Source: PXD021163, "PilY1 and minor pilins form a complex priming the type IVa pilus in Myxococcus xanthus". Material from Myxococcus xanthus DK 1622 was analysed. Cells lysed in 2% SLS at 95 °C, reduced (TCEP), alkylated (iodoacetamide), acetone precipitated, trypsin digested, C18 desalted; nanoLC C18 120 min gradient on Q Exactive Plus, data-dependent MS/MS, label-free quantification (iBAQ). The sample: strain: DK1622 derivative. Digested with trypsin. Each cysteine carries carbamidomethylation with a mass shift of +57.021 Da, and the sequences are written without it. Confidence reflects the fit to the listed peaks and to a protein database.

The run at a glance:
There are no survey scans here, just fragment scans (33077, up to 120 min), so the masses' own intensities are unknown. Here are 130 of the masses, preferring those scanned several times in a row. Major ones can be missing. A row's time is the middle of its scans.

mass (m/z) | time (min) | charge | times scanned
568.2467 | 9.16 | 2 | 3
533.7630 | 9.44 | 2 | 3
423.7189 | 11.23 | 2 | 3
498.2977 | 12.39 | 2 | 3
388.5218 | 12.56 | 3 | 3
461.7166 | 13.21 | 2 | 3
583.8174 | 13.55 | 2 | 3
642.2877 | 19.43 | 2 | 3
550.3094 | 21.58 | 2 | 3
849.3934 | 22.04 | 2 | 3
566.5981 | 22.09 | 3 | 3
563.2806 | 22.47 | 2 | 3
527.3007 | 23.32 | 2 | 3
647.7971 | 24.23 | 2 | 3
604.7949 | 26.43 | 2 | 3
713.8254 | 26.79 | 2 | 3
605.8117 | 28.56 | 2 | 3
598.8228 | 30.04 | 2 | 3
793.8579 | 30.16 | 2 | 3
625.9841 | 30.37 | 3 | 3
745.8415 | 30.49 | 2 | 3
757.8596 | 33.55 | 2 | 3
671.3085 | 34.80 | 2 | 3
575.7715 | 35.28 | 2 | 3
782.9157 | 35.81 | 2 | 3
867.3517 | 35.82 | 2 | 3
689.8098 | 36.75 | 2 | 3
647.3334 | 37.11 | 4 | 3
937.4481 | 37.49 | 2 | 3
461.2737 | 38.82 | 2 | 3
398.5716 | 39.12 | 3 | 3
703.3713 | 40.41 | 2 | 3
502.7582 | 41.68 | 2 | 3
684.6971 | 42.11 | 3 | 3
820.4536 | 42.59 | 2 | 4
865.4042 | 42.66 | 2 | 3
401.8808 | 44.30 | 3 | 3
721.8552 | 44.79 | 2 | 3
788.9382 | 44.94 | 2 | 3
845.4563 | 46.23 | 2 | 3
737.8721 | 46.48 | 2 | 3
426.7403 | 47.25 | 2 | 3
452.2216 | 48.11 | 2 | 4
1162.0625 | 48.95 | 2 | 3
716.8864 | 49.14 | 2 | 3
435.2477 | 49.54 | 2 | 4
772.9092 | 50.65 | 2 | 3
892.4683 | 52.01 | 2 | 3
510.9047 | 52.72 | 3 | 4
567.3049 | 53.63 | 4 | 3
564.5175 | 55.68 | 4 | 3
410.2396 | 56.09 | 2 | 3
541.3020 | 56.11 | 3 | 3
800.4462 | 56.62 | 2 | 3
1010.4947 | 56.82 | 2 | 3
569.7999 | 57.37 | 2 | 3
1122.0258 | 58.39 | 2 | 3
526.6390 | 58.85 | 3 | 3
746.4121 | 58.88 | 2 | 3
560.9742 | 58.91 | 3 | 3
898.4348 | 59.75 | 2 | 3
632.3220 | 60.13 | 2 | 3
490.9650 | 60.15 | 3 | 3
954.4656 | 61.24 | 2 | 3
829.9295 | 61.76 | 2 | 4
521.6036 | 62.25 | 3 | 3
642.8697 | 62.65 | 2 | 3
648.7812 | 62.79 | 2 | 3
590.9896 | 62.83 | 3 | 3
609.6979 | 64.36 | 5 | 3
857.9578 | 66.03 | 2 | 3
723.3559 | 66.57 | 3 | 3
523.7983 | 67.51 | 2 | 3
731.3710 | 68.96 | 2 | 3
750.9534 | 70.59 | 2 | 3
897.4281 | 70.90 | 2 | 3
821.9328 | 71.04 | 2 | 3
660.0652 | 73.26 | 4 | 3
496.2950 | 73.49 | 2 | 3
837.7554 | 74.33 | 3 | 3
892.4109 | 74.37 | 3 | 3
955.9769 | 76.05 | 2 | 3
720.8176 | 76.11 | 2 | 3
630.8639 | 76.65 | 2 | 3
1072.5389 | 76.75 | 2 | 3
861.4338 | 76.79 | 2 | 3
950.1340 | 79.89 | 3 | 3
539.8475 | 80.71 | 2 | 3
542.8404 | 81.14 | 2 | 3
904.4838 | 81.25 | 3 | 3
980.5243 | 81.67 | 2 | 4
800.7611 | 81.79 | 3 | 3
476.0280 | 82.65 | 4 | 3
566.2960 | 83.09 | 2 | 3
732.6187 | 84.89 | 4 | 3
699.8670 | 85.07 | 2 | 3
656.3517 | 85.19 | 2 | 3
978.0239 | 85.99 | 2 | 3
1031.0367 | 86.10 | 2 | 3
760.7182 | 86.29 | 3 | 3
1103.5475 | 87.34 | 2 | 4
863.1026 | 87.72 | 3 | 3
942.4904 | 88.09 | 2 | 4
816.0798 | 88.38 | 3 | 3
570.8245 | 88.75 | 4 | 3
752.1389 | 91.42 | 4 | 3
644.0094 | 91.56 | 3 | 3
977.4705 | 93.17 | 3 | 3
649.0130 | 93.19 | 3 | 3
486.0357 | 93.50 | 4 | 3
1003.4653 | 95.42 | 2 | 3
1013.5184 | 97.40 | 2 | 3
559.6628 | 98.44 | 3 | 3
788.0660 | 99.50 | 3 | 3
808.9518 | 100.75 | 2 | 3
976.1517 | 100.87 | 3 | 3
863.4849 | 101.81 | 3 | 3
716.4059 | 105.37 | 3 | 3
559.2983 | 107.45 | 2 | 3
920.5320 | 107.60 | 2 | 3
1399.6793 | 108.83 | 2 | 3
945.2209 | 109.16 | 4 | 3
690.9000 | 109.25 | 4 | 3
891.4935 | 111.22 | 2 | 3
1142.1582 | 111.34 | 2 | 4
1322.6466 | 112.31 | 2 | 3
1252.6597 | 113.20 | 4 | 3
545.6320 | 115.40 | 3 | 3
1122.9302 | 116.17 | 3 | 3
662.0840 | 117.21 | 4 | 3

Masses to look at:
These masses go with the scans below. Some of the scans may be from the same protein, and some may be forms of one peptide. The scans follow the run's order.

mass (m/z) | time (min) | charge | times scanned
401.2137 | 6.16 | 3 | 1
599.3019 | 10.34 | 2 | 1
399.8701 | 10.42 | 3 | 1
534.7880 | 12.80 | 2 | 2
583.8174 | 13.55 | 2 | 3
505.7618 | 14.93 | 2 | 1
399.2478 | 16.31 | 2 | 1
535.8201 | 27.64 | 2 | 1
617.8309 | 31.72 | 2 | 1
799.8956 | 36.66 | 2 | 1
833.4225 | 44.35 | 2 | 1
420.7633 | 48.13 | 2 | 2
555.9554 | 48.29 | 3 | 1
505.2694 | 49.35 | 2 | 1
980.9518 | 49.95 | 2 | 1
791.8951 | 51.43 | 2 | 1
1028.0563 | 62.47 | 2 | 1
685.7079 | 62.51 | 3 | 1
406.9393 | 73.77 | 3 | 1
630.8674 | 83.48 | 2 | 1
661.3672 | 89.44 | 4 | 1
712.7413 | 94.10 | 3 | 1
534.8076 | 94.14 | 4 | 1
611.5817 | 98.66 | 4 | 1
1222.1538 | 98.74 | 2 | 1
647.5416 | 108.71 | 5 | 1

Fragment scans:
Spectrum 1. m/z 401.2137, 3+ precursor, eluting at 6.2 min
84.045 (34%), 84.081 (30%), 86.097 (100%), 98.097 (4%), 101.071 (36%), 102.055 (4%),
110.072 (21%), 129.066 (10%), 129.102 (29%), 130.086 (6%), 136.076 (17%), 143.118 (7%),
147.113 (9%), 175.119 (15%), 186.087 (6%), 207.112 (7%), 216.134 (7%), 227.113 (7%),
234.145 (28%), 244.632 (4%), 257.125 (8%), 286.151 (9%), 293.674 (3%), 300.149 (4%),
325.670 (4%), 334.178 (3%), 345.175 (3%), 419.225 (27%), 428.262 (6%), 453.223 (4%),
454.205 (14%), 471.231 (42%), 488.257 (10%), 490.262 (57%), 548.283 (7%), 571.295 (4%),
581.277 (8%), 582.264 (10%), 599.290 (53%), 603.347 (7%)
First choice: QRADQIAGQSK - 99%
From: PBS lyase HEAT-like repeat protein (MXAN_1397, Q1DCG9)
Fragment annotation:
* 147.113 = y1
* 234.145 = y2
* 419.225 = y4
* 490.262 = y5
* 603.347 = y6
* 471.231 = b4
* 599.290 = b5
* 300.149 = b5²⁺
* 129.102 = y1-H2O
* 130.086 = y1-NH3
* 216.134 = y2-H2O
* 345.175 = y3-NH3
* 453.223 = b4-H2O
* 454.205 = b4-NH3
* 227.113 = b4-H2O²⁺
* 581.277 = b5-H2O
* 582.264 = b5-NH3
* 101.071 = a1
* 571.295 = a5
* 129.066 = internal AG
* 186.087 = internal GQ
* 257.125 = internal AGQ
* 84.045 = immonium Q-NH3
* 84.081 = immonium K-NH3
* 86.097 = immonium L/I

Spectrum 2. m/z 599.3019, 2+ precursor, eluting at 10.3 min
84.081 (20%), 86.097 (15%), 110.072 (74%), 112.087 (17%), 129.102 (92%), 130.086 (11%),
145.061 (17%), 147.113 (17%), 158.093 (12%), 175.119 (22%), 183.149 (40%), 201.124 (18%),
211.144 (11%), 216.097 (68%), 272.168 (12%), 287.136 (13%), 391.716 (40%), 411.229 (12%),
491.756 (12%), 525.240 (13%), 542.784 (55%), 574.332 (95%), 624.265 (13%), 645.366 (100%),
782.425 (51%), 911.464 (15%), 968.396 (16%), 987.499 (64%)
First choice: SGAAEHAGALASR - 99%
From: PBS lyase HEAT-like repeat protein (MXAN_1397, Q1DCG9)
Fragment annotation:
* 175.119 = y1
* 574.332 = y6
* 645.366 = y7
* 782.425 = y8
* 391.716 = y8²⁺
* 911.464 = y9
* 491.756 = y10²⁺
* 145.061 = b2
* 216.097 = b3
* 287.136 = b4
* 158.093 = y1-NH3
* 86.097 = immonium L/I
* 110.072 = immonium H
* 112.087 = immonium R-NH3

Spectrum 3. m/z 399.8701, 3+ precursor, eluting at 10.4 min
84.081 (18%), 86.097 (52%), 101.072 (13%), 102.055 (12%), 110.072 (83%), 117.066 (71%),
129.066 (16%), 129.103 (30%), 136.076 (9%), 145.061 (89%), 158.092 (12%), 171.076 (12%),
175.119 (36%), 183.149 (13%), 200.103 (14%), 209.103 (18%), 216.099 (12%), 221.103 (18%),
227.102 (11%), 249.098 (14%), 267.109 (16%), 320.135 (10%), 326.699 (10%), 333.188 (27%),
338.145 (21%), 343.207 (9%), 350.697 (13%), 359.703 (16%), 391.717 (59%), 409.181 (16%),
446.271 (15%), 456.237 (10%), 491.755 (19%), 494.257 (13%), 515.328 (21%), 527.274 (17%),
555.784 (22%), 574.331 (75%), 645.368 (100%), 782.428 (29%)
Same neutral mass as scan 2, in a different charge state and at about the same time. The peaks in common include that scan's b2, b3, y1, y6, y7, y8, y8²⁺ and y10²⁺.
First choice: SGAAEHAGALASR - 99%
From: PBS lyase HEAT-like repeat protein (MXAN_1397, Q1DCG9)
Fragment annotation:
* 175.119 = y1
* 333.188 = y3
* 446.271 = y4
* 574.331 = y6
* 645.368 = y7
* 782.428 = y8
* 391.717 = y8²⁺
* 456.237 = y9²⁺
* 491.755 = y10²⁺
* 527.274 = y11²⁺
* 555.784 = y12²⁺
* 145.061 = b2
* 216.099 = b3
* 158.092 = y1-NH3
* 117.066 = a2
* 101.072 = internal GA-CO
* 129.066 = internal GA
* 200.103 = internal GAA
* 209.103 = internal HA
* 249.098 = internal EH-H2O
* 267.109 = internal EH
* 320.135 = internal AEH-H2O
* 338.145 = internal AEH
* 409.181 = internal AAEH
* 86.097 = immonium L/I
* 102.055 = immonium E
* 110.072 = immonium H

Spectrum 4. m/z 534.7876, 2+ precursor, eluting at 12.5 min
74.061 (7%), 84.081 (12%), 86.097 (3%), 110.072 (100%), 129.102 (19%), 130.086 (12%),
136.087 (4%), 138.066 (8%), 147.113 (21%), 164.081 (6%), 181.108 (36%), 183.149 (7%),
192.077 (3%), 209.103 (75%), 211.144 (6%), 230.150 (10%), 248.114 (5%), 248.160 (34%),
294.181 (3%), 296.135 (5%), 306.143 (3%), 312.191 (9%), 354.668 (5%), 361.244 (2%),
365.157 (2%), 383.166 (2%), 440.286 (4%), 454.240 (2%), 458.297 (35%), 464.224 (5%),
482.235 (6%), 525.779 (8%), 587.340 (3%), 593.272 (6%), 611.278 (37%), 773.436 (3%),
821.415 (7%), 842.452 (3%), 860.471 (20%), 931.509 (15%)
First choice: HASSVEPLTK - 99%
From: PBS lyase HEAT-like repeat protein (MXAN_1397, Q1DCG9)
Fragment annotation:
* 147.113 = y1
* 248.160 = y2
* 361.244 = y3
* 458.297 = y4
* 587.340 = y5
* 773.436 = y7
* 860.471 = y8
* 931.509 = y9
* 209.103 = b2
* 296.135 = b3
* 383.166 = b4
* 482.235 = b5
* 611.278 = b6
* 306.143 = b6²⁺
* 354.668 = b7²⁺
* 821.415 = b8
* 129.102 = y1-H2O
* 130.086 = y1-NH3
* 230.150 = y2-H2O
* 440.286 = y4-H2O
* 365.157 = b4-H2O
* 464.224 = b5-H2O
* 593.272 = b6-H2O
* 181.108 = a2
* 454.240 = a5
* 525.779 = precursor-H2O²⁺
* 183.149 = internal PL-CO
* 211.144 = internal PL
* 294.181 = internal PLT-H2O
* 312.191 = internal PLT
* 74.061 = immonium T
* 84.081 = immonium K-NH3
* 86.097 = immonium L/I
* 110.072 = immonium H

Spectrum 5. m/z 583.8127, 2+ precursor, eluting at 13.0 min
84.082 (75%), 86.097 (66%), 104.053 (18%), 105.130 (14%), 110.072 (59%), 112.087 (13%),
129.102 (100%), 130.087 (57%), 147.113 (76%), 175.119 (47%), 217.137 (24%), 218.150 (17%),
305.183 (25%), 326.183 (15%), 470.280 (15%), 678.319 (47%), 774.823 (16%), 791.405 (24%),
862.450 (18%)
First choice: RYTQELASAK - 99%
From: Rossmann fold nucleotide-binding protein (MXAN_2885, Q1D8C7)
Fragment annotation:
* 147.113 = y1
* 218.150 = y2
* 305.183 = y3
* 678.319 = b5
* 791.405 = b6
* 862.450 = b7
* 129.102 = y1-H2O
* 130.087 = y1-NH3
* 84.082 = immonium K-NH3
* 86.097 = immonium L/I
* 112.087 = immonium R-NH3

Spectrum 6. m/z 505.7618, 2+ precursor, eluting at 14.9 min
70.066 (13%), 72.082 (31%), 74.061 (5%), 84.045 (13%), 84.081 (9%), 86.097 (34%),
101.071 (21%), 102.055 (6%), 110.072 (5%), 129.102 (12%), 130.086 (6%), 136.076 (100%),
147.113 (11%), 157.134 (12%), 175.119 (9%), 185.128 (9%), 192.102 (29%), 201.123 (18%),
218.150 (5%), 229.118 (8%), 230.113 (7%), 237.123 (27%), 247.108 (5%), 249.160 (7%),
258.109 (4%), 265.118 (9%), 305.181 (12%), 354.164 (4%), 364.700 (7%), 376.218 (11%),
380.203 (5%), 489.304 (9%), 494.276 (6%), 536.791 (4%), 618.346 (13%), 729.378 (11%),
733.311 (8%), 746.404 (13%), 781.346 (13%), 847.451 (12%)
Relative to scan 5, the neutral mass is about 156.10 Da lighter. The peaks in common include that scan's y1, y2 and y3.
First choice: YTQELASAK - 99%
From: Rossmann fold nucleotide-binding protein (MXAN_2885, Q1D8C7)
Fragment annotation:
* 147.113 = y1
* 218.150 = y2
* 305.181 = y3
* 376.218 = y4
* 489.304 = y5
* 618.346 = y6
* 746.404 = y7
* 847.451 = y8
* 265.118 = b2
* 129.102 = y1-H2O
* 130.086 = y1-NH3
* 201.123 = y2-NH3
* 729.378 = y7-NH3
* 364.700 = y7-H2O²⁺
* 247.108 = b2-H2O
* 237.123 = a2
* 157.134 = internal LA-CO
* 185.128 = internal LA
* 230.113 = internal TQ
* 258.109 = internal QE
* 74.061 = immonium T
* 84.045 = immonium E-H2O
* 84.081 = immonium K-NH3
* 86.097 = immonium L/I
* 101.071 = immonium Q
* 102.055 = immonium E
* 136.076 = immonium Y

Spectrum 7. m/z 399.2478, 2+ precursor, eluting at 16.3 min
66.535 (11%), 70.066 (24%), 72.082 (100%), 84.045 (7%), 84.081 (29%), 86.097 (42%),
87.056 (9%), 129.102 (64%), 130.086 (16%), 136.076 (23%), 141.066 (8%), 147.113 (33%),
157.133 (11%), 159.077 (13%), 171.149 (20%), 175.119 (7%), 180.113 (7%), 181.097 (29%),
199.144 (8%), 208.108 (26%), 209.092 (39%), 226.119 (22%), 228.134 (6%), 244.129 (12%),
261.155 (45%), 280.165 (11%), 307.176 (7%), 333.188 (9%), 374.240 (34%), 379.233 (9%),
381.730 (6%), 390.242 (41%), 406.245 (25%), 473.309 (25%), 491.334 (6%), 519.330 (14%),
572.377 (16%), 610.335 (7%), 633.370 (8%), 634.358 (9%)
First choice: QPVVINK - 99%
From: Peptidyl-prolyl cis-trans isomerase (MXAN_3764, Q1D5X7)
Fragment annotation:
* 147.113 = y1
* 261.155 = y2
* 374.240 = y3
* 473.309 = y4
* 572.377 = y5
* 226.119 = b2
* 129.102 = y1-H2O
* 130.086 = y1-NH3
* 244.129 = y2-NH3
* 208.108 = b2-H2O
* 209.092 = b2-NH3
* 307.176 = b3-H2O
* 406.245 = b4-H2O
* 519.330 = b5-H2O
* 633.370 = b6-H2O
* 634.358 = b6-NH3
* 390.242 = precursor-H2O²⁺
* 171.149 = internal VV-CO
* 199.144 = internal VV
* 228.134 = internal IN
* 70.066 = immonium P
* 72.082 = immonium V
* 84.045 = immonium Q-NH3
* 84.081 = immonium K-NH3
* 86.097 = immonium L/I
* 87.056 = immonium N

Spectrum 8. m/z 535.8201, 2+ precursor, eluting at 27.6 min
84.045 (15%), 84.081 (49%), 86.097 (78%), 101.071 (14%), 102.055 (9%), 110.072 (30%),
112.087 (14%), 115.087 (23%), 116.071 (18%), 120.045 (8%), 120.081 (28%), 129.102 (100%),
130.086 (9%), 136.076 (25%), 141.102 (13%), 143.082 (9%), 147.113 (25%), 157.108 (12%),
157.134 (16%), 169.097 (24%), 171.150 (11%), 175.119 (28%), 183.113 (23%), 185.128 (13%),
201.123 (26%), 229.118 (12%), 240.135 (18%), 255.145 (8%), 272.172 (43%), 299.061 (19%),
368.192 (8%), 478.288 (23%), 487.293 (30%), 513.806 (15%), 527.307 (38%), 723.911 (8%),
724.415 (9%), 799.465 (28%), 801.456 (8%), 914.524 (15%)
First choice: RLVTTLDRP - 99%
From: PBS lyase HEAT-like repeat protein (MXAN_1397, Q1DCG9)
Fragment annotation:
* 116.071 = y1
* 272.172 = y2
* 801.456 = y7
* 914.524 = y8
* 799.465 = b7
* 478.288 = b8²⁺
* 255.145 = y2-NH3
* 527.307 = precursor-NH3²⁺
* 86.097 = immonium L/I
* 112.087 = immonium R-NH3

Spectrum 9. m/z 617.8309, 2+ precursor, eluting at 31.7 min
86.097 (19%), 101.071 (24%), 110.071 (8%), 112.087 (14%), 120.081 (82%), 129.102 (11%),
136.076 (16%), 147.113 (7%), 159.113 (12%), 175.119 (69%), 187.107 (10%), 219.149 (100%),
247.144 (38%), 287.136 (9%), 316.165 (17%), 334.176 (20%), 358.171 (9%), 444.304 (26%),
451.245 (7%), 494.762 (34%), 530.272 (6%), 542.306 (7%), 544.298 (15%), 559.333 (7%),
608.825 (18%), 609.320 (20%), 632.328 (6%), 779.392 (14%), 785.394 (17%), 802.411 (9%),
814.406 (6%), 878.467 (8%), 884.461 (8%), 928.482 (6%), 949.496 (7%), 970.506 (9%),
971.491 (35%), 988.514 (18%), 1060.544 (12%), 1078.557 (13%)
First choice: FVSVNEDLRR - 99%
From: PBS lyase HEAT-like repeat protein (MXAN_1397, Q1DCG9)
Fragment annotation:
* 175.119 = y1
* 444.304 = y3
* 559.333 = y4
* 802.411 = y6
* 451.245 = y7²⁺
* 988.514 = y8
* 494.762 = y8²⁺
* 544.298 = y9²⁺
* 247.144 = b2
* 334.176 = b3
* 1060.544 = b9
* 542.306 = y4-NH3
* 785.394 = y6-NH3
* 884.461 = y7-NH3
* 970.506 = y8-H2O
* 971.491 = y8-NH3
* 316.165 = b3-H2O
* 219.149 = a2
* 608.825 = precursor-H2O²⁺
* 609.320 = precursor-NH3²⁺
* 159.113 = internal VS-CO
* 187.107 = internal VS
* 86.097 = immonium L/I
* 112.087 = immonium R-NH3
* 120.081 = immonium F
Probable second peptide in the scan: ASQAVFDAAVEK [z=2] - y1 147.113, b3 287.136, b4 358.171, y6 632.328, y7 779.392, y8 878.467, y9 949.496

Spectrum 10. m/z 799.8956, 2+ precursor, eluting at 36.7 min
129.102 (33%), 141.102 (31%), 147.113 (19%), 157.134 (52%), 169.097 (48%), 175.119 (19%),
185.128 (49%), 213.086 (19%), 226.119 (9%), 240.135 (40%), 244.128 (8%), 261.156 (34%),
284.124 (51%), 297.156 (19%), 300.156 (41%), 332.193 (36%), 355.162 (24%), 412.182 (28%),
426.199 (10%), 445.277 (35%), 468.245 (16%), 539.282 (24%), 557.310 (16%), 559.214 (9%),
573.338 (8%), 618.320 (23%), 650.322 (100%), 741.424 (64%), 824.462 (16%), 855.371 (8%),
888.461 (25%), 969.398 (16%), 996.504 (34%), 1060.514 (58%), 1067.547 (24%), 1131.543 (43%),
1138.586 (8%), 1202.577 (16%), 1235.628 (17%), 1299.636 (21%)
First choice: ALDPAAGDM(+15.99)PAQLANK - 99%
From: PBS lyase HEAT-like repeat protein (MXAN_1397, Q1DCG9)
Fragment annotation:
* 147.113 = y1
* 261.156 = y2
* 332.193 = y3
* 445.277 = y4
* 573.338 = y5
* 741.424 = y7
* 888.461 = y8
* 1060.514 = y10
* 1131.543 = y11
* 1202.577 = y12
* 1299.636 = y13
* 650.322 = y13²⁺
* 185.128 = b2
* 300.156 = b3
* 468.245 = b5
* 539.282 = b6
* 129.102 = y1-H2O
* 244.128 = y2-NH3
* 824.462 = y8-CH4SO
* 996.504 = y10-CH4SO
* 1067.547 = y11-CH4SO
* 1138.586 = y12-CH4SO
* 618.320 = y13-CH4SO²⁺
* 157.134 = a2
* 141.102 = internal PA-CO
* 169.097 = internal PA
* 213.086 = internal DP
* 240.135 = internal PAA
* 284.124 = internal DPA
* 297.156 = internal PAQ
* 355.162 = internal DPAA
* 412.182 = internal PAAGD
* 559.214 = internal PAAGDM(+15.99)

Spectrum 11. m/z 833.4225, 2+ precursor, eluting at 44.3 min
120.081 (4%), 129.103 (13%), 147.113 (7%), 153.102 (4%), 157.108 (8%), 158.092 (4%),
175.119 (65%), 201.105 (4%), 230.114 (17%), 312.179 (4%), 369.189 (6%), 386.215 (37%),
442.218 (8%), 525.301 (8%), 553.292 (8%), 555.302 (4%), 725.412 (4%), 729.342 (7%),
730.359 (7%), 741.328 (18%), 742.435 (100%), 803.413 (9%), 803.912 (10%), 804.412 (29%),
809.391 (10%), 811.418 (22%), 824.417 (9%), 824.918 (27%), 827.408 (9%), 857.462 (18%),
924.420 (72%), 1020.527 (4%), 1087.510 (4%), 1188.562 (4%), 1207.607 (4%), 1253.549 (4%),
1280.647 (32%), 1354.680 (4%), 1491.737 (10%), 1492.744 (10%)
First choice: TQRPYYDGIIFHR - 90%
From: Peptidyl-prolyl cis-trans isomerase (MXAN_3764, Q1D5X7)
Fragment annotation:
* 175.119 = y1
* 312.179 = y2
* 742.435 = y6
* 857.462 = y7
* 1020.527 = y8
* 1280.647 = y10
* 230.114 = b2
* 386.215 = b3
* 809.391 = b6
* 924.420 = b7
* 1207.607 = b10
* 1354.680 = b11
* 1491.737 = b12
* 157.108 = y1-H2O
* 158.092 = y1-NH3
* 442.218 = y3-NH3
* 555.302 = y4-NH3
* 725.412 = y6-NH3
* 369.189 = b3-NH3
* 824.417 = precursor-H2O²⁺
* 824.918 = precursor-NH3²⁺
* 120.081 = immonium F
* 1492.744 = b12+i

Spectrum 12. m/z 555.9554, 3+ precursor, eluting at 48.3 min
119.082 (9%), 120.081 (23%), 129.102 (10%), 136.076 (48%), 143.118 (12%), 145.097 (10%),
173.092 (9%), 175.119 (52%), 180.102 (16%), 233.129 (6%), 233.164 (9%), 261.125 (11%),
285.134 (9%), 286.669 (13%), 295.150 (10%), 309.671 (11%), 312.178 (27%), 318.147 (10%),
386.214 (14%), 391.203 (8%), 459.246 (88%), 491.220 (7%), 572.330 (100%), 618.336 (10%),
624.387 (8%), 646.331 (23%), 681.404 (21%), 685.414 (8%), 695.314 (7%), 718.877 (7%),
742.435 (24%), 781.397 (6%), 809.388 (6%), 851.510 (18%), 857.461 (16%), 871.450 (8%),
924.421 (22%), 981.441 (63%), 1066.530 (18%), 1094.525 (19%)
The same neutral mass as scan 11, in a different charge state, but 4 min later. Shared peaks include that scan's b3, b6, b7, y1, y2, y6 and y7.
First choice: TQRPYYDGIIFHR - 99%
From: Peptidyl-prolyl cis-trans isomerase (MXAN_3764, Q1D5X7)
Fragment annotation:
* 175.119 = y1
* 312.178 = y2
* 459.246 = y3
* 572.330 = y4
* 286.669 = y4²⁺
* 685.414 = y5
* 742.435 = y6
* 857.461 = y7
* 718.877 = y11²⁺
* 386.214 = b3
* 646.331 = b5
* 809.388 = b6
* 924.421 = b7
* 981.441 = b8
* 491.220 = b8²⁺
* 1094.525 = b9
* 295.150 = y2-NH3
* 233.129 = b4-H2O²⁺
* 618.336 = a5
* 781.397 = a6
* 1066.530 = a9
* 261.125 = internal PY
* 285.134 = internal FH
* 120.081 = immonium F
* 136.076 = immonium Y

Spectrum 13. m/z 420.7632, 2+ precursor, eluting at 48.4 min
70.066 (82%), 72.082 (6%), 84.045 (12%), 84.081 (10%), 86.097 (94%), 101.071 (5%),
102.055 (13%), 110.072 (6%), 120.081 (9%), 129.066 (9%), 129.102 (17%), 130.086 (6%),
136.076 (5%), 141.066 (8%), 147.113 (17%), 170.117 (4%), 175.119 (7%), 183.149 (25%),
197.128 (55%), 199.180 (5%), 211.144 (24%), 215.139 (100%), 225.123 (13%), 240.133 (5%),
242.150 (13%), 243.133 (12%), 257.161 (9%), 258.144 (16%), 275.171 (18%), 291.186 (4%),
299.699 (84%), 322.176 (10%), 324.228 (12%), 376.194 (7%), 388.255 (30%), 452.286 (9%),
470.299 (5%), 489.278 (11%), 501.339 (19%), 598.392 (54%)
First choice: ELPLLQK - 98%
From: PBS lyase HEAT-like repeat protein (MXAN_1397, Q1DCG9)
Fragment annotation:
* 147.113 = y1
* 275.171 = y2
* 388.255 = y3
* 501.339 = y4
* 598.392 = y5
* 299.699 = y5²⁺
* 243.133 = b2
* 129.102 = y1-H2O
* 130.086 = y1-NH3
* 257.161 = y2-H2O
* 258.144 = y2-NH3
* 291.186 = y5-NH3²⁺
* 225.123 = b2-H2O
* 322.176 = b3-H2O
* 102.055 = a1
* 215.139 = a2
* 183.149 = internal LP-CO
* 211.144 = internal LP
* 242.150 = internal LQ
* 324.228 = internal LPL
* 452.286 = internal PLLQ
* 70.066 = immonium P
* 84.045 = immonium E-H2O
* 84.081 = immonium K-NH3
* 86.097 = immonium L/I
* 101.071 = immonium Q

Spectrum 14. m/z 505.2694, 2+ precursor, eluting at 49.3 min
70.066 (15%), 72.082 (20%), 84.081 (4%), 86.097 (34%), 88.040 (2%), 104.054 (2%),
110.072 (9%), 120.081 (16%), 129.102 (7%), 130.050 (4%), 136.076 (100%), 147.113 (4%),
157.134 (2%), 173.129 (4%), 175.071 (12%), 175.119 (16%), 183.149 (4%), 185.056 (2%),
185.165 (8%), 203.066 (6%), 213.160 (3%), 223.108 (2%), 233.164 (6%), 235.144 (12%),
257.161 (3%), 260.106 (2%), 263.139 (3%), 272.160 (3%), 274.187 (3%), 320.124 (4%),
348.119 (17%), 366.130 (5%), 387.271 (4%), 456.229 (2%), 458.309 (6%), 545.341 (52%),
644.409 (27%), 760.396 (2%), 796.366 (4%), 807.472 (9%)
First choice: DSYVSALVR - 99%
From: PBS lyase HEAT-like repeat protein (MXAN_1397, Q1DCG9)
Fragment annotation:
* 175.119 = y1
* 274.187 = y2
* 387.271 = y3
* 458.309 = y4
* 545.341 = y5
* 644.409 = y6
* 807.472 = y7
* 203.066 = b2
* 366.130 = b3
* 257.161 = y2-NH3
* 185.056 = b2-H2O
* 348.119 = b3-H2O
* 88.040 = a1
* 175.071 = a2
* 185.165 = internal LV-CO
* 213.160 = internal LV
* 235.144 = internal YV-CO
* 263.139 = internal YV
* 272.160 = internal SAL
* 72.082 = immonium V
* 86.097 = immonium L/I
* 136.076 = immonium Y

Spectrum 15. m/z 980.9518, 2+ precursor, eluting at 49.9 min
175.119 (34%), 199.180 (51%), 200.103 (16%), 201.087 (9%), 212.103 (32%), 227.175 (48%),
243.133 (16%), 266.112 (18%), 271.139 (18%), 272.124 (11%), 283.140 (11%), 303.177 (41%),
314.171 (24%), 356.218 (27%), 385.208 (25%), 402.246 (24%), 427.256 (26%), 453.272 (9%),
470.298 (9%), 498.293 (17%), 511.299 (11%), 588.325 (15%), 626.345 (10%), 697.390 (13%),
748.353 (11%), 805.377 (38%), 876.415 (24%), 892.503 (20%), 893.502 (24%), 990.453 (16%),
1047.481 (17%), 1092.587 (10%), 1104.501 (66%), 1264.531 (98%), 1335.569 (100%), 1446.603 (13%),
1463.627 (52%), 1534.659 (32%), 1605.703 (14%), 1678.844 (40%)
First choice: LLEAAQACGGNAGCWVQR - 90%
From: PBS lyase HEAT-like repeat protein (MXAN_1397, Q1DCG9)
Fragment annotation:
* 175.119 = y1
* 303.177 = y2
* 402.246 = y3
* 588.325 = y4
* 748.353 = y5
* 805.377 = y6
* 876.415 = y7
* 990.453 = y8
* 1047.481 = y9
* 1104.501 = y10
* 1264.531 = y11
* 1335.569 = y12
* 1463.627 = y13
* 1534.659 = y14
* 1605.703 = y15
* 227.175 = b2
* 356.218 = b3
* 427.256 = b4
* 498.293 = b5
* 626.345 = b6
* 697.390 = b7
* 1446.603 = y13-NH3
* 199.180 = a2
* 470.298 = a5
* 200.103 = internal AQ
* 201.087 = internal EA
* 243.133 = internal LE
* 271.139 = internal AAQ
* 272.124 = internal EAA
* 314.171 = internal LEA
* 385.208 = internal LEAA

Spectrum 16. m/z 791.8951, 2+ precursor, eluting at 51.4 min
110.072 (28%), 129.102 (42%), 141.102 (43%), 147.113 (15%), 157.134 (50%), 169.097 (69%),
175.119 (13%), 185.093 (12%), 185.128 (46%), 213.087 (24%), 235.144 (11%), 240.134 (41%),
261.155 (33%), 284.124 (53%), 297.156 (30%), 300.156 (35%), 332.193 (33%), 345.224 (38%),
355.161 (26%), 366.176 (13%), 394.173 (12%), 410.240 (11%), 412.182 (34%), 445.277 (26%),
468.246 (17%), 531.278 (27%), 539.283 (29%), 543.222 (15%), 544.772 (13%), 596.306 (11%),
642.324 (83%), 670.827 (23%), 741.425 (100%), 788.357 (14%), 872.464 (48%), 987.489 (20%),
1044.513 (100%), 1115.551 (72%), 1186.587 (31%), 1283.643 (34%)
Relative to scan 10, this peptide measures about 16.00 Da lighter. Shared peaks include scan 10's b3, b5, b6, y1, y2, y3, y4 and y7. Shifted by that mass: scan 10's y8 to 872.464, y10 to 1044.513, y11 to 1115.551, y12 to 1186.587, y13 to 1283.643.
First choice: ALDPAAGDMPAQLANK - 99%
From: PBS lyase HEAT-like repeat protein (MXAN_1397, Q1DCG9)
Fragment annotation:
* 147.113 = y1
* 261.155 = y2
* 332.193 = y3
* 445.277 = y4
* 741.425 = y7
* 872.464 = y8
* 987.489 = y9
* 1044.513 = y10
* 1115.551 = y11
* 1186.587 = y12
* 1283.643 = y13
* 642.324 = y13²⁺
* 185.128 = b2
* 300.156 = b3
* 468.246 = b5
* 539.283 = b6
* 596.306 = b7
* 129.102 = y1-H2O
* 157.134 = a2
* 141.102 = internal PA-CO
* 169.097 = internal PA
* 185.093 = internal DP-CO
* 213.087 = internal DP
* 240.134 = internal PAA
* 284.124 = internal DPA
* 297.156 = internal PAQ
* 355.161 = internal DPAA
* 410.240 = internal PAQL
* 412.182 = internal PAAGD
* 543.222 = internal PAAGDM

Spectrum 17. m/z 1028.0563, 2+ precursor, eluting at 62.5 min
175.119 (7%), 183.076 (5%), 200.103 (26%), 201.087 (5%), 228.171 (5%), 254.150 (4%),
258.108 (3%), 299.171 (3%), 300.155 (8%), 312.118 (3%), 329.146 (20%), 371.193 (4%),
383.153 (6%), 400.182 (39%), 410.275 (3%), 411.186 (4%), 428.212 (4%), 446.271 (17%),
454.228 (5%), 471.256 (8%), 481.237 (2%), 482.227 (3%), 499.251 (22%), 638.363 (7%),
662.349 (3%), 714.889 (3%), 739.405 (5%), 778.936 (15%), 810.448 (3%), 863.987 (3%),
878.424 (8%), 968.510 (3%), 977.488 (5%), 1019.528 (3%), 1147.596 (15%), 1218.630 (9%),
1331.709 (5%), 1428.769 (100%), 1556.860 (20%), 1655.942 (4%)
First choice: AQEAVKPLAGLVSETDATVR - 99%
From: PBS lyase HEAT-like repeat protein (MXAN_1397, Q1DCG9)
Fragment annotation:
* 175.119 = y1
* 446.271 = y4
* 662.349 = y6
* 878.424 = y8
* 977.488 = y9
* 1147.596 = y11
* 1218.630 = y12
* 1331.709 = y13
* 1428.769 = y14
* 714.889 = y14²⁺
* 1556.860 = y15
* 778.936 = y15²⁺
* 1655.942 = y16
* 863.987 = y17²⁺
* 200.103 = b2
* 329.146 = b3
* 400.182 = b4
* 499.251 = b5
* 183.076 = b2-NH3
* 312.118 = b3-NH3
* 383.153 = b4-NH3
* 481.237 = b5-H2O
* 482.227 = b5-NH3
* 739.405 = b15-NH3²⁺
* 471.256 = a5
* 201.087 = internal EA
* 228.171 = internal VK
* 258.108 = internal QE
* 300.155 = internal EAV
* 410.275 = internal KPLA
* 428.212 = internal QEAV

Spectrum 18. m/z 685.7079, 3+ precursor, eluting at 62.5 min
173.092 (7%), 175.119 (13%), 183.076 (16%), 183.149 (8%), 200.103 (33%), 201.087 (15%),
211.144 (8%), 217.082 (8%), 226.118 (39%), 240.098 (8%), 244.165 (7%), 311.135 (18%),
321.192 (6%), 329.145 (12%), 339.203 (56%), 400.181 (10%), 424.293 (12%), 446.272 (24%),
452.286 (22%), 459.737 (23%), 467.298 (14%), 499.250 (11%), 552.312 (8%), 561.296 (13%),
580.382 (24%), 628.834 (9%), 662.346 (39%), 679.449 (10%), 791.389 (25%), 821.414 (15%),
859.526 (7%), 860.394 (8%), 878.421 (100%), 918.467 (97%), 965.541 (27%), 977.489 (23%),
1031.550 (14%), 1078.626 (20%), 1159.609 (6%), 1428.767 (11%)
The same neutral mass as scan 17, at another charge and at about the same time. Shared peaks include that scan's b4, b5, y1, y4, y6, y8, y9 and y14.
First choice: AQEAVKPLAGLVSETDATVR - 99%
From: PBS lyase HEAT-like repeat protein (MXAN_1397, Q1DCG9)
Fragment annotation:
* 175.119 = y1
* 446.272 = y4
* 561.296 = y5
* 662.346 = y6
* 791.389 = y7
* 878.421 = y8
* 977.489 = y9
* 1428.767 = y14
* 200.103 = b2
* 329.145 = b3
* 400.181 = b4
* 499.250 = b5
* 965.541 = b10
* 1078.626 = b11
* 183.076 = b2-NH3
* 311.135 = b3-H2O
* 173.092 = internal AT
* 201.087 = internal EA
* 217.082 = internal SE
Probable second peptide in the scan: IPQLPPGDYTLR [z=2] - b2 211.144, b3 339.203, b4 452.286, y4 552.312, y7 821.414, y8 918.467, y9 1031.550, y10 1159.609

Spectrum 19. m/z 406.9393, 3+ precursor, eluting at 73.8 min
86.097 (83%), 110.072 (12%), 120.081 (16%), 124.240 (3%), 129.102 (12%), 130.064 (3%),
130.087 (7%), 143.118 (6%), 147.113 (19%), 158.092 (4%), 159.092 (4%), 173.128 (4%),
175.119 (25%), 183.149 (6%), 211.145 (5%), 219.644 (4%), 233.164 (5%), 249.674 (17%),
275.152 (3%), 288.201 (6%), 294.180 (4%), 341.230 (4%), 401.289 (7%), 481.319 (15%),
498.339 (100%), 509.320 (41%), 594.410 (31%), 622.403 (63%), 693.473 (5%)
First choice: RAIPALVPLLR - 99%
From: PBS lyase HEAT-like repeat protein (MXAN_1397, Q1DCG9)
Fragment annotation:
* 175.119 = y1
* 288.201 = y2
* 401.289 = y3
* 498.339 = y4
* 249.674 = y4²⁺
* 341.230 = b3
* 219.644 = b4²⁺
* 509.320 = b5
* 622.403 = b6
* 158.092 = y1-NH3
* 481.319 = y4-NH3
* 693.473 = y6-NH3
* 594.410 = a6
* 183.149 = internal IP-CO
* 211.145 = internal IP
* 86.097 = immonium L/I

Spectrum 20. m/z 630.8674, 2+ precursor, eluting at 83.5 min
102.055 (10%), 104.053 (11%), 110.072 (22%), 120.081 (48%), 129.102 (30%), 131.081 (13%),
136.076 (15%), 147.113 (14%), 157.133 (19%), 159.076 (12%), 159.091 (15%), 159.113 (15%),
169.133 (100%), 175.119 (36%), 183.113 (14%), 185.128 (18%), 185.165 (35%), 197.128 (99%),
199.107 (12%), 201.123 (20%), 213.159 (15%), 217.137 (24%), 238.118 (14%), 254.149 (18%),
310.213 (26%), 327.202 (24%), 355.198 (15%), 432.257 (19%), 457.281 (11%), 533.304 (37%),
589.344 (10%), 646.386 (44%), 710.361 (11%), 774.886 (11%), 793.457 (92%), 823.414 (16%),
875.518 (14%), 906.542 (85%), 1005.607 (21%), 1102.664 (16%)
First choice: GTPVIFLTGLSR - 99%
From: Response regulator (MXAN_0715, Q1DEE0)
Fragment annotation:
* 175.119 = y1
* 432.257 = y4
* 533.304 = y5
* 646.386 = y6
* 793.457 = y7
* 906.542 = y8
* 1005.607 = y9
* 1102.664 = y10
* 159.076 = b2
* 355.198 = b4
* 238.118 = b3-H2O
* 131.081 = a2
* 327.202 = a4
* 169.133 = internal PV-CO
* 183.113 = internal LS-H2O
* 185.165 = internal VI-CO
* 197.128 = internal PV
* 199.107 = internal TP
* 201.123 = internal LS
* 213.159 = internal VI
* 310.213 = internal PVI
* 457.281 = internal PVIF
* 120.081 = immonium F

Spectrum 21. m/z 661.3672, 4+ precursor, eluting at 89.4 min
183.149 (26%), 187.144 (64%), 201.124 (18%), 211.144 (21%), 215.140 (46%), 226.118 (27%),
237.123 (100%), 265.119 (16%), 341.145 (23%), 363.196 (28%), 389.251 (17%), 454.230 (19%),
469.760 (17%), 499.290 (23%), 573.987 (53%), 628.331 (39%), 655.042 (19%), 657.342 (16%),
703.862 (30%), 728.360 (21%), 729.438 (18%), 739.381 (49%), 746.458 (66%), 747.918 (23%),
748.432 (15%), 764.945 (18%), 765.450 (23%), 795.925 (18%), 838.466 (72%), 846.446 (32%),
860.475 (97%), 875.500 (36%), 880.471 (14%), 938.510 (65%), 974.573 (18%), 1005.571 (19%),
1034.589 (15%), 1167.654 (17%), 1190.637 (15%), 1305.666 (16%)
First choice: AKEAVEPLITLATDDTVEPFLNKK - 90%
From: PBS lyase HEAT-like repeat protein (MXAN_1397, Q1DCG9)
Fragment annotation:
* 389.251 = y3
* 746.458 = y6
* 875.500 = y7
* 974.573 = y8
* 1190.637 = y10
* 1305.666 = y11
* 703.862 = y12²⁺
* 739.381 = y13²⁺
* 795.925 = y14²⁺
* 846.446 = y15²⁺
* 499.290 = b5
* 628.331 = b6
* 363.196 = b7²⁺
* 838.466 = b8
* 1034.589 = b10-H2O

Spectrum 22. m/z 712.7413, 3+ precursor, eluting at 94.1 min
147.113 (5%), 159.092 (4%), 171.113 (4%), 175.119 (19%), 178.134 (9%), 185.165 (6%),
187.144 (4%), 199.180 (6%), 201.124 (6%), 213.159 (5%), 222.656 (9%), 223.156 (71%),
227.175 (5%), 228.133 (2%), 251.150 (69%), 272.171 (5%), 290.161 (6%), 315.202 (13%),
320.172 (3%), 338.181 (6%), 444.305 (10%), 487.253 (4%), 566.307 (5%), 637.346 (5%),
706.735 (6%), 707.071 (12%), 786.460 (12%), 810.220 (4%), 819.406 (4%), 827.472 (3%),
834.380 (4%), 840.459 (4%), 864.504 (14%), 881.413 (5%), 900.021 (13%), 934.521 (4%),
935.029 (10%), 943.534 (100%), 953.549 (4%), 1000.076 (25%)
First choice: HLSAGVGFANVIIQGLDLRR - 90%
From: Rossmann fold nucleotide-binding protein (MXAN_2885, Q1D8C7)
Fragment annotation:
* 175.119 = y1
* 444.305 = y3
* 222.656 = y3²⁺
* 786.460 = y14²⁺
* 864.504 = y16²⁺
* 900.021 = y17²⁺
* 943.534 = y18²⁺
* 1000.076 = y19²⁺
* 251.150 = b2
* 338.181 = b3
* 953.549 = y8-NH3
* 827.472 = y15-NH3²⁺
* 934.521 = y18-H2O²⁺
* 935.029 = y18-NH3²⁺
* 320.172 = b3-H2O
* 223.156 = a2
* 706.735 = precursor-H2O³⁺
* 707.071 = precursor-NH3³⁺
* 171.113 = internal GL
* 185.165 = internal VI-CO
* 199.180 = internal II-CO
* 201.124 = internal LS
* 213.159 = internal VI
* 227.175 = internal II
* 228.133 = internal AGV

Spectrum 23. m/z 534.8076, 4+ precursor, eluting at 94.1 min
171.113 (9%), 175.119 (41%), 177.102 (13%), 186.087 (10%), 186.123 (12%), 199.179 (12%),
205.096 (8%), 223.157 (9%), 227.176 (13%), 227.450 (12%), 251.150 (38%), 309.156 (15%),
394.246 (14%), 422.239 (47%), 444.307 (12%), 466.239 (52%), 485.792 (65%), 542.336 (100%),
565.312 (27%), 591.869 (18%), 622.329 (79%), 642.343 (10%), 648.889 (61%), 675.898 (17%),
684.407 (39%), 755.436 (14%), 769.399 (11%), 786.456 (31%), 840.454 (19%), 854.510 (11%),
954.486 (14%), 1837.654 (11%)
Same neutral mass as scan 22, in a different charge state and at about the same time. Shared peaks include scan 22's b2, y1, y3 and y14²⁺.
First choice: HLSAGVGFANVIIQGLDLRR - 99%
From: Rossmann fold nucleotide-binding protein (MXAN_2885, Q1D8C7)
Fragment annotation:
* 175.119 = y1
* 444.307 = y3
* 485.792 = y8²⁺
* 542.336 = y9²⁺
* 591.869 = y10²⁺
* 648.889 = y11²⁺
* 684.407 = y12²⁺
* 786.456 = y14²⁺
* 251.150 = b2
* 466.239 = b5
* 565.312 = b6
* 622.329 = b7
* 769.399 = b8
* 954.486 = b10
* 675.898 = y12-NH3²⁺
* 223.157 = a2
* 171.113 = internal GL
* 177.102 = internal GF-CO
* 186.087 = internal AN
* 199.179 = internal II-CO
* 205.096 = internal GF
* 227.176 = internal II

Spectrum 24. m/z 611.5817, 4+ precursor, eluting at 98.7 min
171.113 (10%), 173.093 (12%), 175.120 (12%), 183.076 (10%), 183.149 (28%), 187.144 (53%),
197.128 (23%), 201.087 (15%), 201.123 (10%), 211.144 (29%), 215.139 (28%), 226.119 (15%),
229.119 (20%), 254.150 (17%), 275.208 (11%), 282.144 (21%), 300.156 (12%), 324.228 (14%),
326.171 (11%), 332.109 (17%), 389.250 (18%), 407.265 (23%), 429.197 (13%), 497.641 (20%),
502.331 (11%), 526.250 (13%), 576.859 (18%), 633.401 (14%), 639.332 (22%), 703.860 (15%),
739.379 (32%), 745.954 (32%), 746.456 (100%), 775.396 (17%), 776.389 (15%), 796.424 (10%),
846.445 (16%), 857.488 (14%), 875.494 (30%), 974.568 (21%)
Relative to scan 21, this peptide measures about 199.14 Da lighter. Shared peaks include scan 21's y3, y6, y7, y8, y12²⁺, y13²⁺ and y15²⁺. Shifted by that mass: that scan's b5 to 300.156 (b3 here), b6 to 429.197 (b4 here), b8 to 639.332 (b6 here).
First choice: EAVEPLITLATDDTVEPFLNKK - 99%
From: PBS lyase HEAT-like repeat protein (MXAN_1397, Q1DCG9)
Fragment annotation:
* 275.208 = y2
* 389.250 = y3
* 502.331 = y4
* 746.456 = y6
* 875.494 = y7
* 974.568 = y8
* 703.860 = y12²⁺
* 739.379 = y13²⁺
* 846.445 = y15²⁺
* 201.087 = b2
* 300.156 = b3
* 429.197 = b4
* 526.250 = b5
* 639.332 = b6
* 857.488 = y7-H2O
* 183.076 = b2-H2O
* 282.144 = b3-H2O
* 173.093 = a2
* 171.113 = internal AV
* 183.149 = internal PL-CO
* 187.144 = internal IT-CO
* 197.128 = internal IT-H2O
* 201.123 = internal TV
* 211.144 = internal PL
* 215.139 = internal IT
* 229.119 = internal VE
* 324.228 = internal PLI
* 326.171 = internal VEP
* 332.109 = internal TDD

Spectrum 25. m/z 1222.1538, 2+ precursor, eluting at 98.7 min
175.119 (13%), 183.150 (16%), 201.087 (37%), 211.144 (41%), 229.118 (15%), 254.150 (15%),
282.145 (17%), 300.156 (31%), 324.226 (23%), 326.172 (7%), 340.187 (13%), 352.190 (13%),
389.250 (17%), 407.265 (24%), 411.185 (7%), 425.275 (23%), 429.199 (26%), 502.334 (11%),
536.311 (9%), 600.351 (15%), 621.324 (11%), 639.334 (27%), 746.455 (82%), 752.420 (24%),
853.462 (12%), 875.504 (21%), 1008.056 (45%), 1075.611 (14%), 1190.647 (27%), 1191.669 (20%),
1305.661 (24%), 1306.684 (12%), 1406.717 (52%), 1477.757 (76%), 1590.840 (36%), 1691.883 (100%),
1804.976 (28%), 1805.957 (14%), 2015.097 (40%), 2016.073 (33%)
Same neutral mass as scan 24, in a different charge state and at about the same time. Recurring here: scan 24's b2, b3, b4, b6, y3, y4, y6 and y7.
First choice: EAVEPLITLATDDTVEPFLNKK - 99%
From: PBS lyase HEAT-like repeat protein (MXAN_1397, Q1DCG9)
Fragment annotation:
* 389.250 = y3
* 502.334 = y4
* 746.455 = y6
* 875.504 = y7
* 1075.611 = y9
* 1190.647 = y10
* 1305.661 = y11
* 1406.717 = y12
* 1477.757 = y13
* 1590.840 = y14
* 1691.883 = y15
* 1804.976 = y16
* 2015.097 = y18
* 1008.056 = y18²⁺
* 201.087 = b2
* 300.156 = b3
* 429.199 = b4
* 639.334 = b6
* 752.420 = b7
* 853.462 = b8
* 282.145 = b3-H2O
* 411.185 = b4-H2O
* 621.324 = b6-H2O
* 183.150 = internal PL-CO
* 211.144 = internal PL
* 229.118 = internal VE
* 324.226 = internal PLI
* 326.172 = internal VEP
* 340.187 = internal EPL
* 425.275 = internal PLIT
* 600.351 = internal PFLNK

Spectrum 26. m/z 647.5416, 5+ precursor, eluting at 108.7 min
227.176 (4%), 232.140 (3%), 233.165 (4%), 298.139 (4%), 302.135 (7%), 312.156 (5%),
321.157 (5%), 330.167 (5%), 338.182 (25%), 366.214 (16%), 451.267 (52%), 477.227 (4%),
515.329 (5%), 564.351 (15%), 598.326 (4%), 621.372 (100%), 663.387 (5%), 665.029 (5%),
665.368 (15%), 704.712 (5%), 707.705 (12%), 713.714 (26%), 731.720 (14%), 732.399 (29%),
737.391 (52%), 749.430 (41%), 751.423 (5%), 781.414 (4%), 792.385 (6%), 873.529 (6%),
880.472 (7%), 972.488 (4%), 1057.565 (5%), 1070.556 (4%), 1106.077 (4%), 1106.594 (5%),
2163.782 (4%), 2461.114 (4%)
First choice: GSPPTLLETLAQRLHDHSVTEAMQGLLYR - 60%
From: Rossmann fold nucleotide-binding protein (MXAN_2885, Q1D8C7), if the peptide is right
Fragment annotation:
* 338.182 = y2
* 451.267 = y3
* 564.351 = y4
* 621.372 = y5
* 749.430 = y6
* 880.472 = y7
* 732.399 = y6-NH3
* 321.157 = b4-H2O
* 227.176 = internal LL
* 302.135 = internal TEA
* 312.156 = internal VTE-H2O
* 330.167 = internal VTE

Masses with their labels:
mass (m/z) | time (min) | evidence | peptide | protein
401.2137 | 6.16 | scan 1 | QRADQIAGQSK | PBS lyase HEAT-like repeat protein (Q1DCG9)
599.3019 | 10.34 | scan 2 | SGAAEHAGALASR | PBS lyase HEAT-like repeat protein (Q1DCG9)
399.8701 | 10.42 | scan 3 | SGAAEHAGALASR | PBS lyase HEAT-like repeat protein (Q1DCG9)
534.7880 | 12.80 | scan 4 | HASSVEPLTK | PBS lyase HEAT-like repeat protein (Q1DCG9)
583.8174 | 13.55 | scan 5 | RYTQELASAK | Rossmann fold nucleotide-binding protein (Q1D8C7)
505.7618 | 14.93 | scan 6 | YTQELASAK | Rossmann fold nucleotide-binding protein (Q1D8C7)
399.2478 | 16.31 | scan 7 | QPVVINK | Peptidyl-prolyl cis-trans isomerase (Q1D5X7)
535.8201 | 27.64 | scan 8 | RLVTTLDRP | PBS lyase HEAT-like repeat protein (Q1DCG9)
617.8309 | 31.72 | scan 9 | FVSVNEDLRR | PBS lyase HEAT-like repeat protein (Q1DCG9)
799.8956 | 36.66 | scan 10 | ALDPAAGDM(+15.99)PAQLANK | PBS lyase HEAT-like repeat protein (Q1DCG9)
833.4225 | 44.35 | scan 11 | TQRPYYDGIIFHR | Peptidyl-prolyl cis-trans isomerase (Q1D5X7)
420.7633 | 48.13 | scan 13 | ELPLLQK | PBS lyase HEAT-like repeat protein (Q1DCG9)
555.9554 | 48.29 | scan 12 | TQRPYYDGIIFHR | Peptidyl-prolyl cis-trans isomerase (Q1D5X7)
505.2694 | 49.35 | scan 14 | DSYVSALVR | PBS lyase HEAT-like repeat protein (Q1DCG9)
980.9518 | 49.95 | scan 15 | LLEAAQACGGNAGCWVQR | PBS lyase HEAT-like repeat protein (Q1DCG9)
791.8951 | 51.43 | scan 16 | ALDPAAGDMPAQLANK | PBS lyase HEAT-like repeat protein (Q1DCG9)
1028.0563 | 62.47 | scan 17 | AQEAVKPLAGLVSETDATVR | PBS lyase HEAT-like repeat protein (Q1DCG9)
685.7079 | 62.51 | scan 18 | AQEAVKPLAGLVSETDATVR | PBS lyase HEAT-like repeat protein (Q1DCG9)
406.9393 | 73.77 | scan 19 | RAIPALVPLLR | PBS lyase HEAT-like repeat protein (Q1DCG9)
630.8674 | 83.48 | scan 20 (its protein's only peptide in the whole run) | GTPVIFLTGLSR | Response regulator (Q1DEE0) (rests on one peptide)
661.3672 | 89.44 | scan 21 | AKEAVEPLITLATDDTVEPFLNKK | PBS lyase HEAT-like repeat protein (Q1DCG9)
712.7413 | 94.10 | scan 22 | HLSAGVGFANVIIQGLDLRR | Rossmann fold nucleotide-binding protein (Q1D8C7)
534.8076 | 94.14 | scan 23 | HLSAGVGFANVIIQGLDLRR | Rossmann fold nucleotide-binding protein (Q1D8C7)
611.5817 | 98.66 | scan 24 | EAVEPLITLATDDTVEPFLNKK | PBS lyase HEAT-like repeat protein (Q1DCG9)
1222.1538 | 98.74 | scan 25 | EAVEPLITLATDDTVEPFLNKK | PBS lyase HEAT-like repeat protein (Q1DCG9)
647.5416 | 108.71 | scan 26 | GSPPTLLETLAQRLHDHSVTEAMQGLLYR (uncertain) | Rossmann fold nucleotide-binding protein (Q1D8C7), if the peptide is right

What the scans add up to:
- Scans 1, 2, 3, 4, 8, 9, 10, 13, 14, 15, 16, 17, 18, 19, 21, 24 and 25: 13 peptides of PBS lyase HEAT-like repeat protein (MXAN_1397, Q1DCG9). These scans cover residues 89-114, 127-137, 156-179, 303-331, 368-374, 404-432, 451-463 and 514-531 of its 531 residues.
- Scans 5, 6, 22 and 23: 3 peptides of Rossmann fold nucleotide-binding protein (MXAN_2885, Q1D8C7). These scans cover residues 13-41 of its 381 residues. Scan 26 may belong here too.
- Scans 7, 11 and 12: 2 peptides of Peptidyl-prolyl cis-trans isomerase (MXAN_3764, Q1D5X7). These scans cover residues 74-86 and 184-190 of its 198 residues.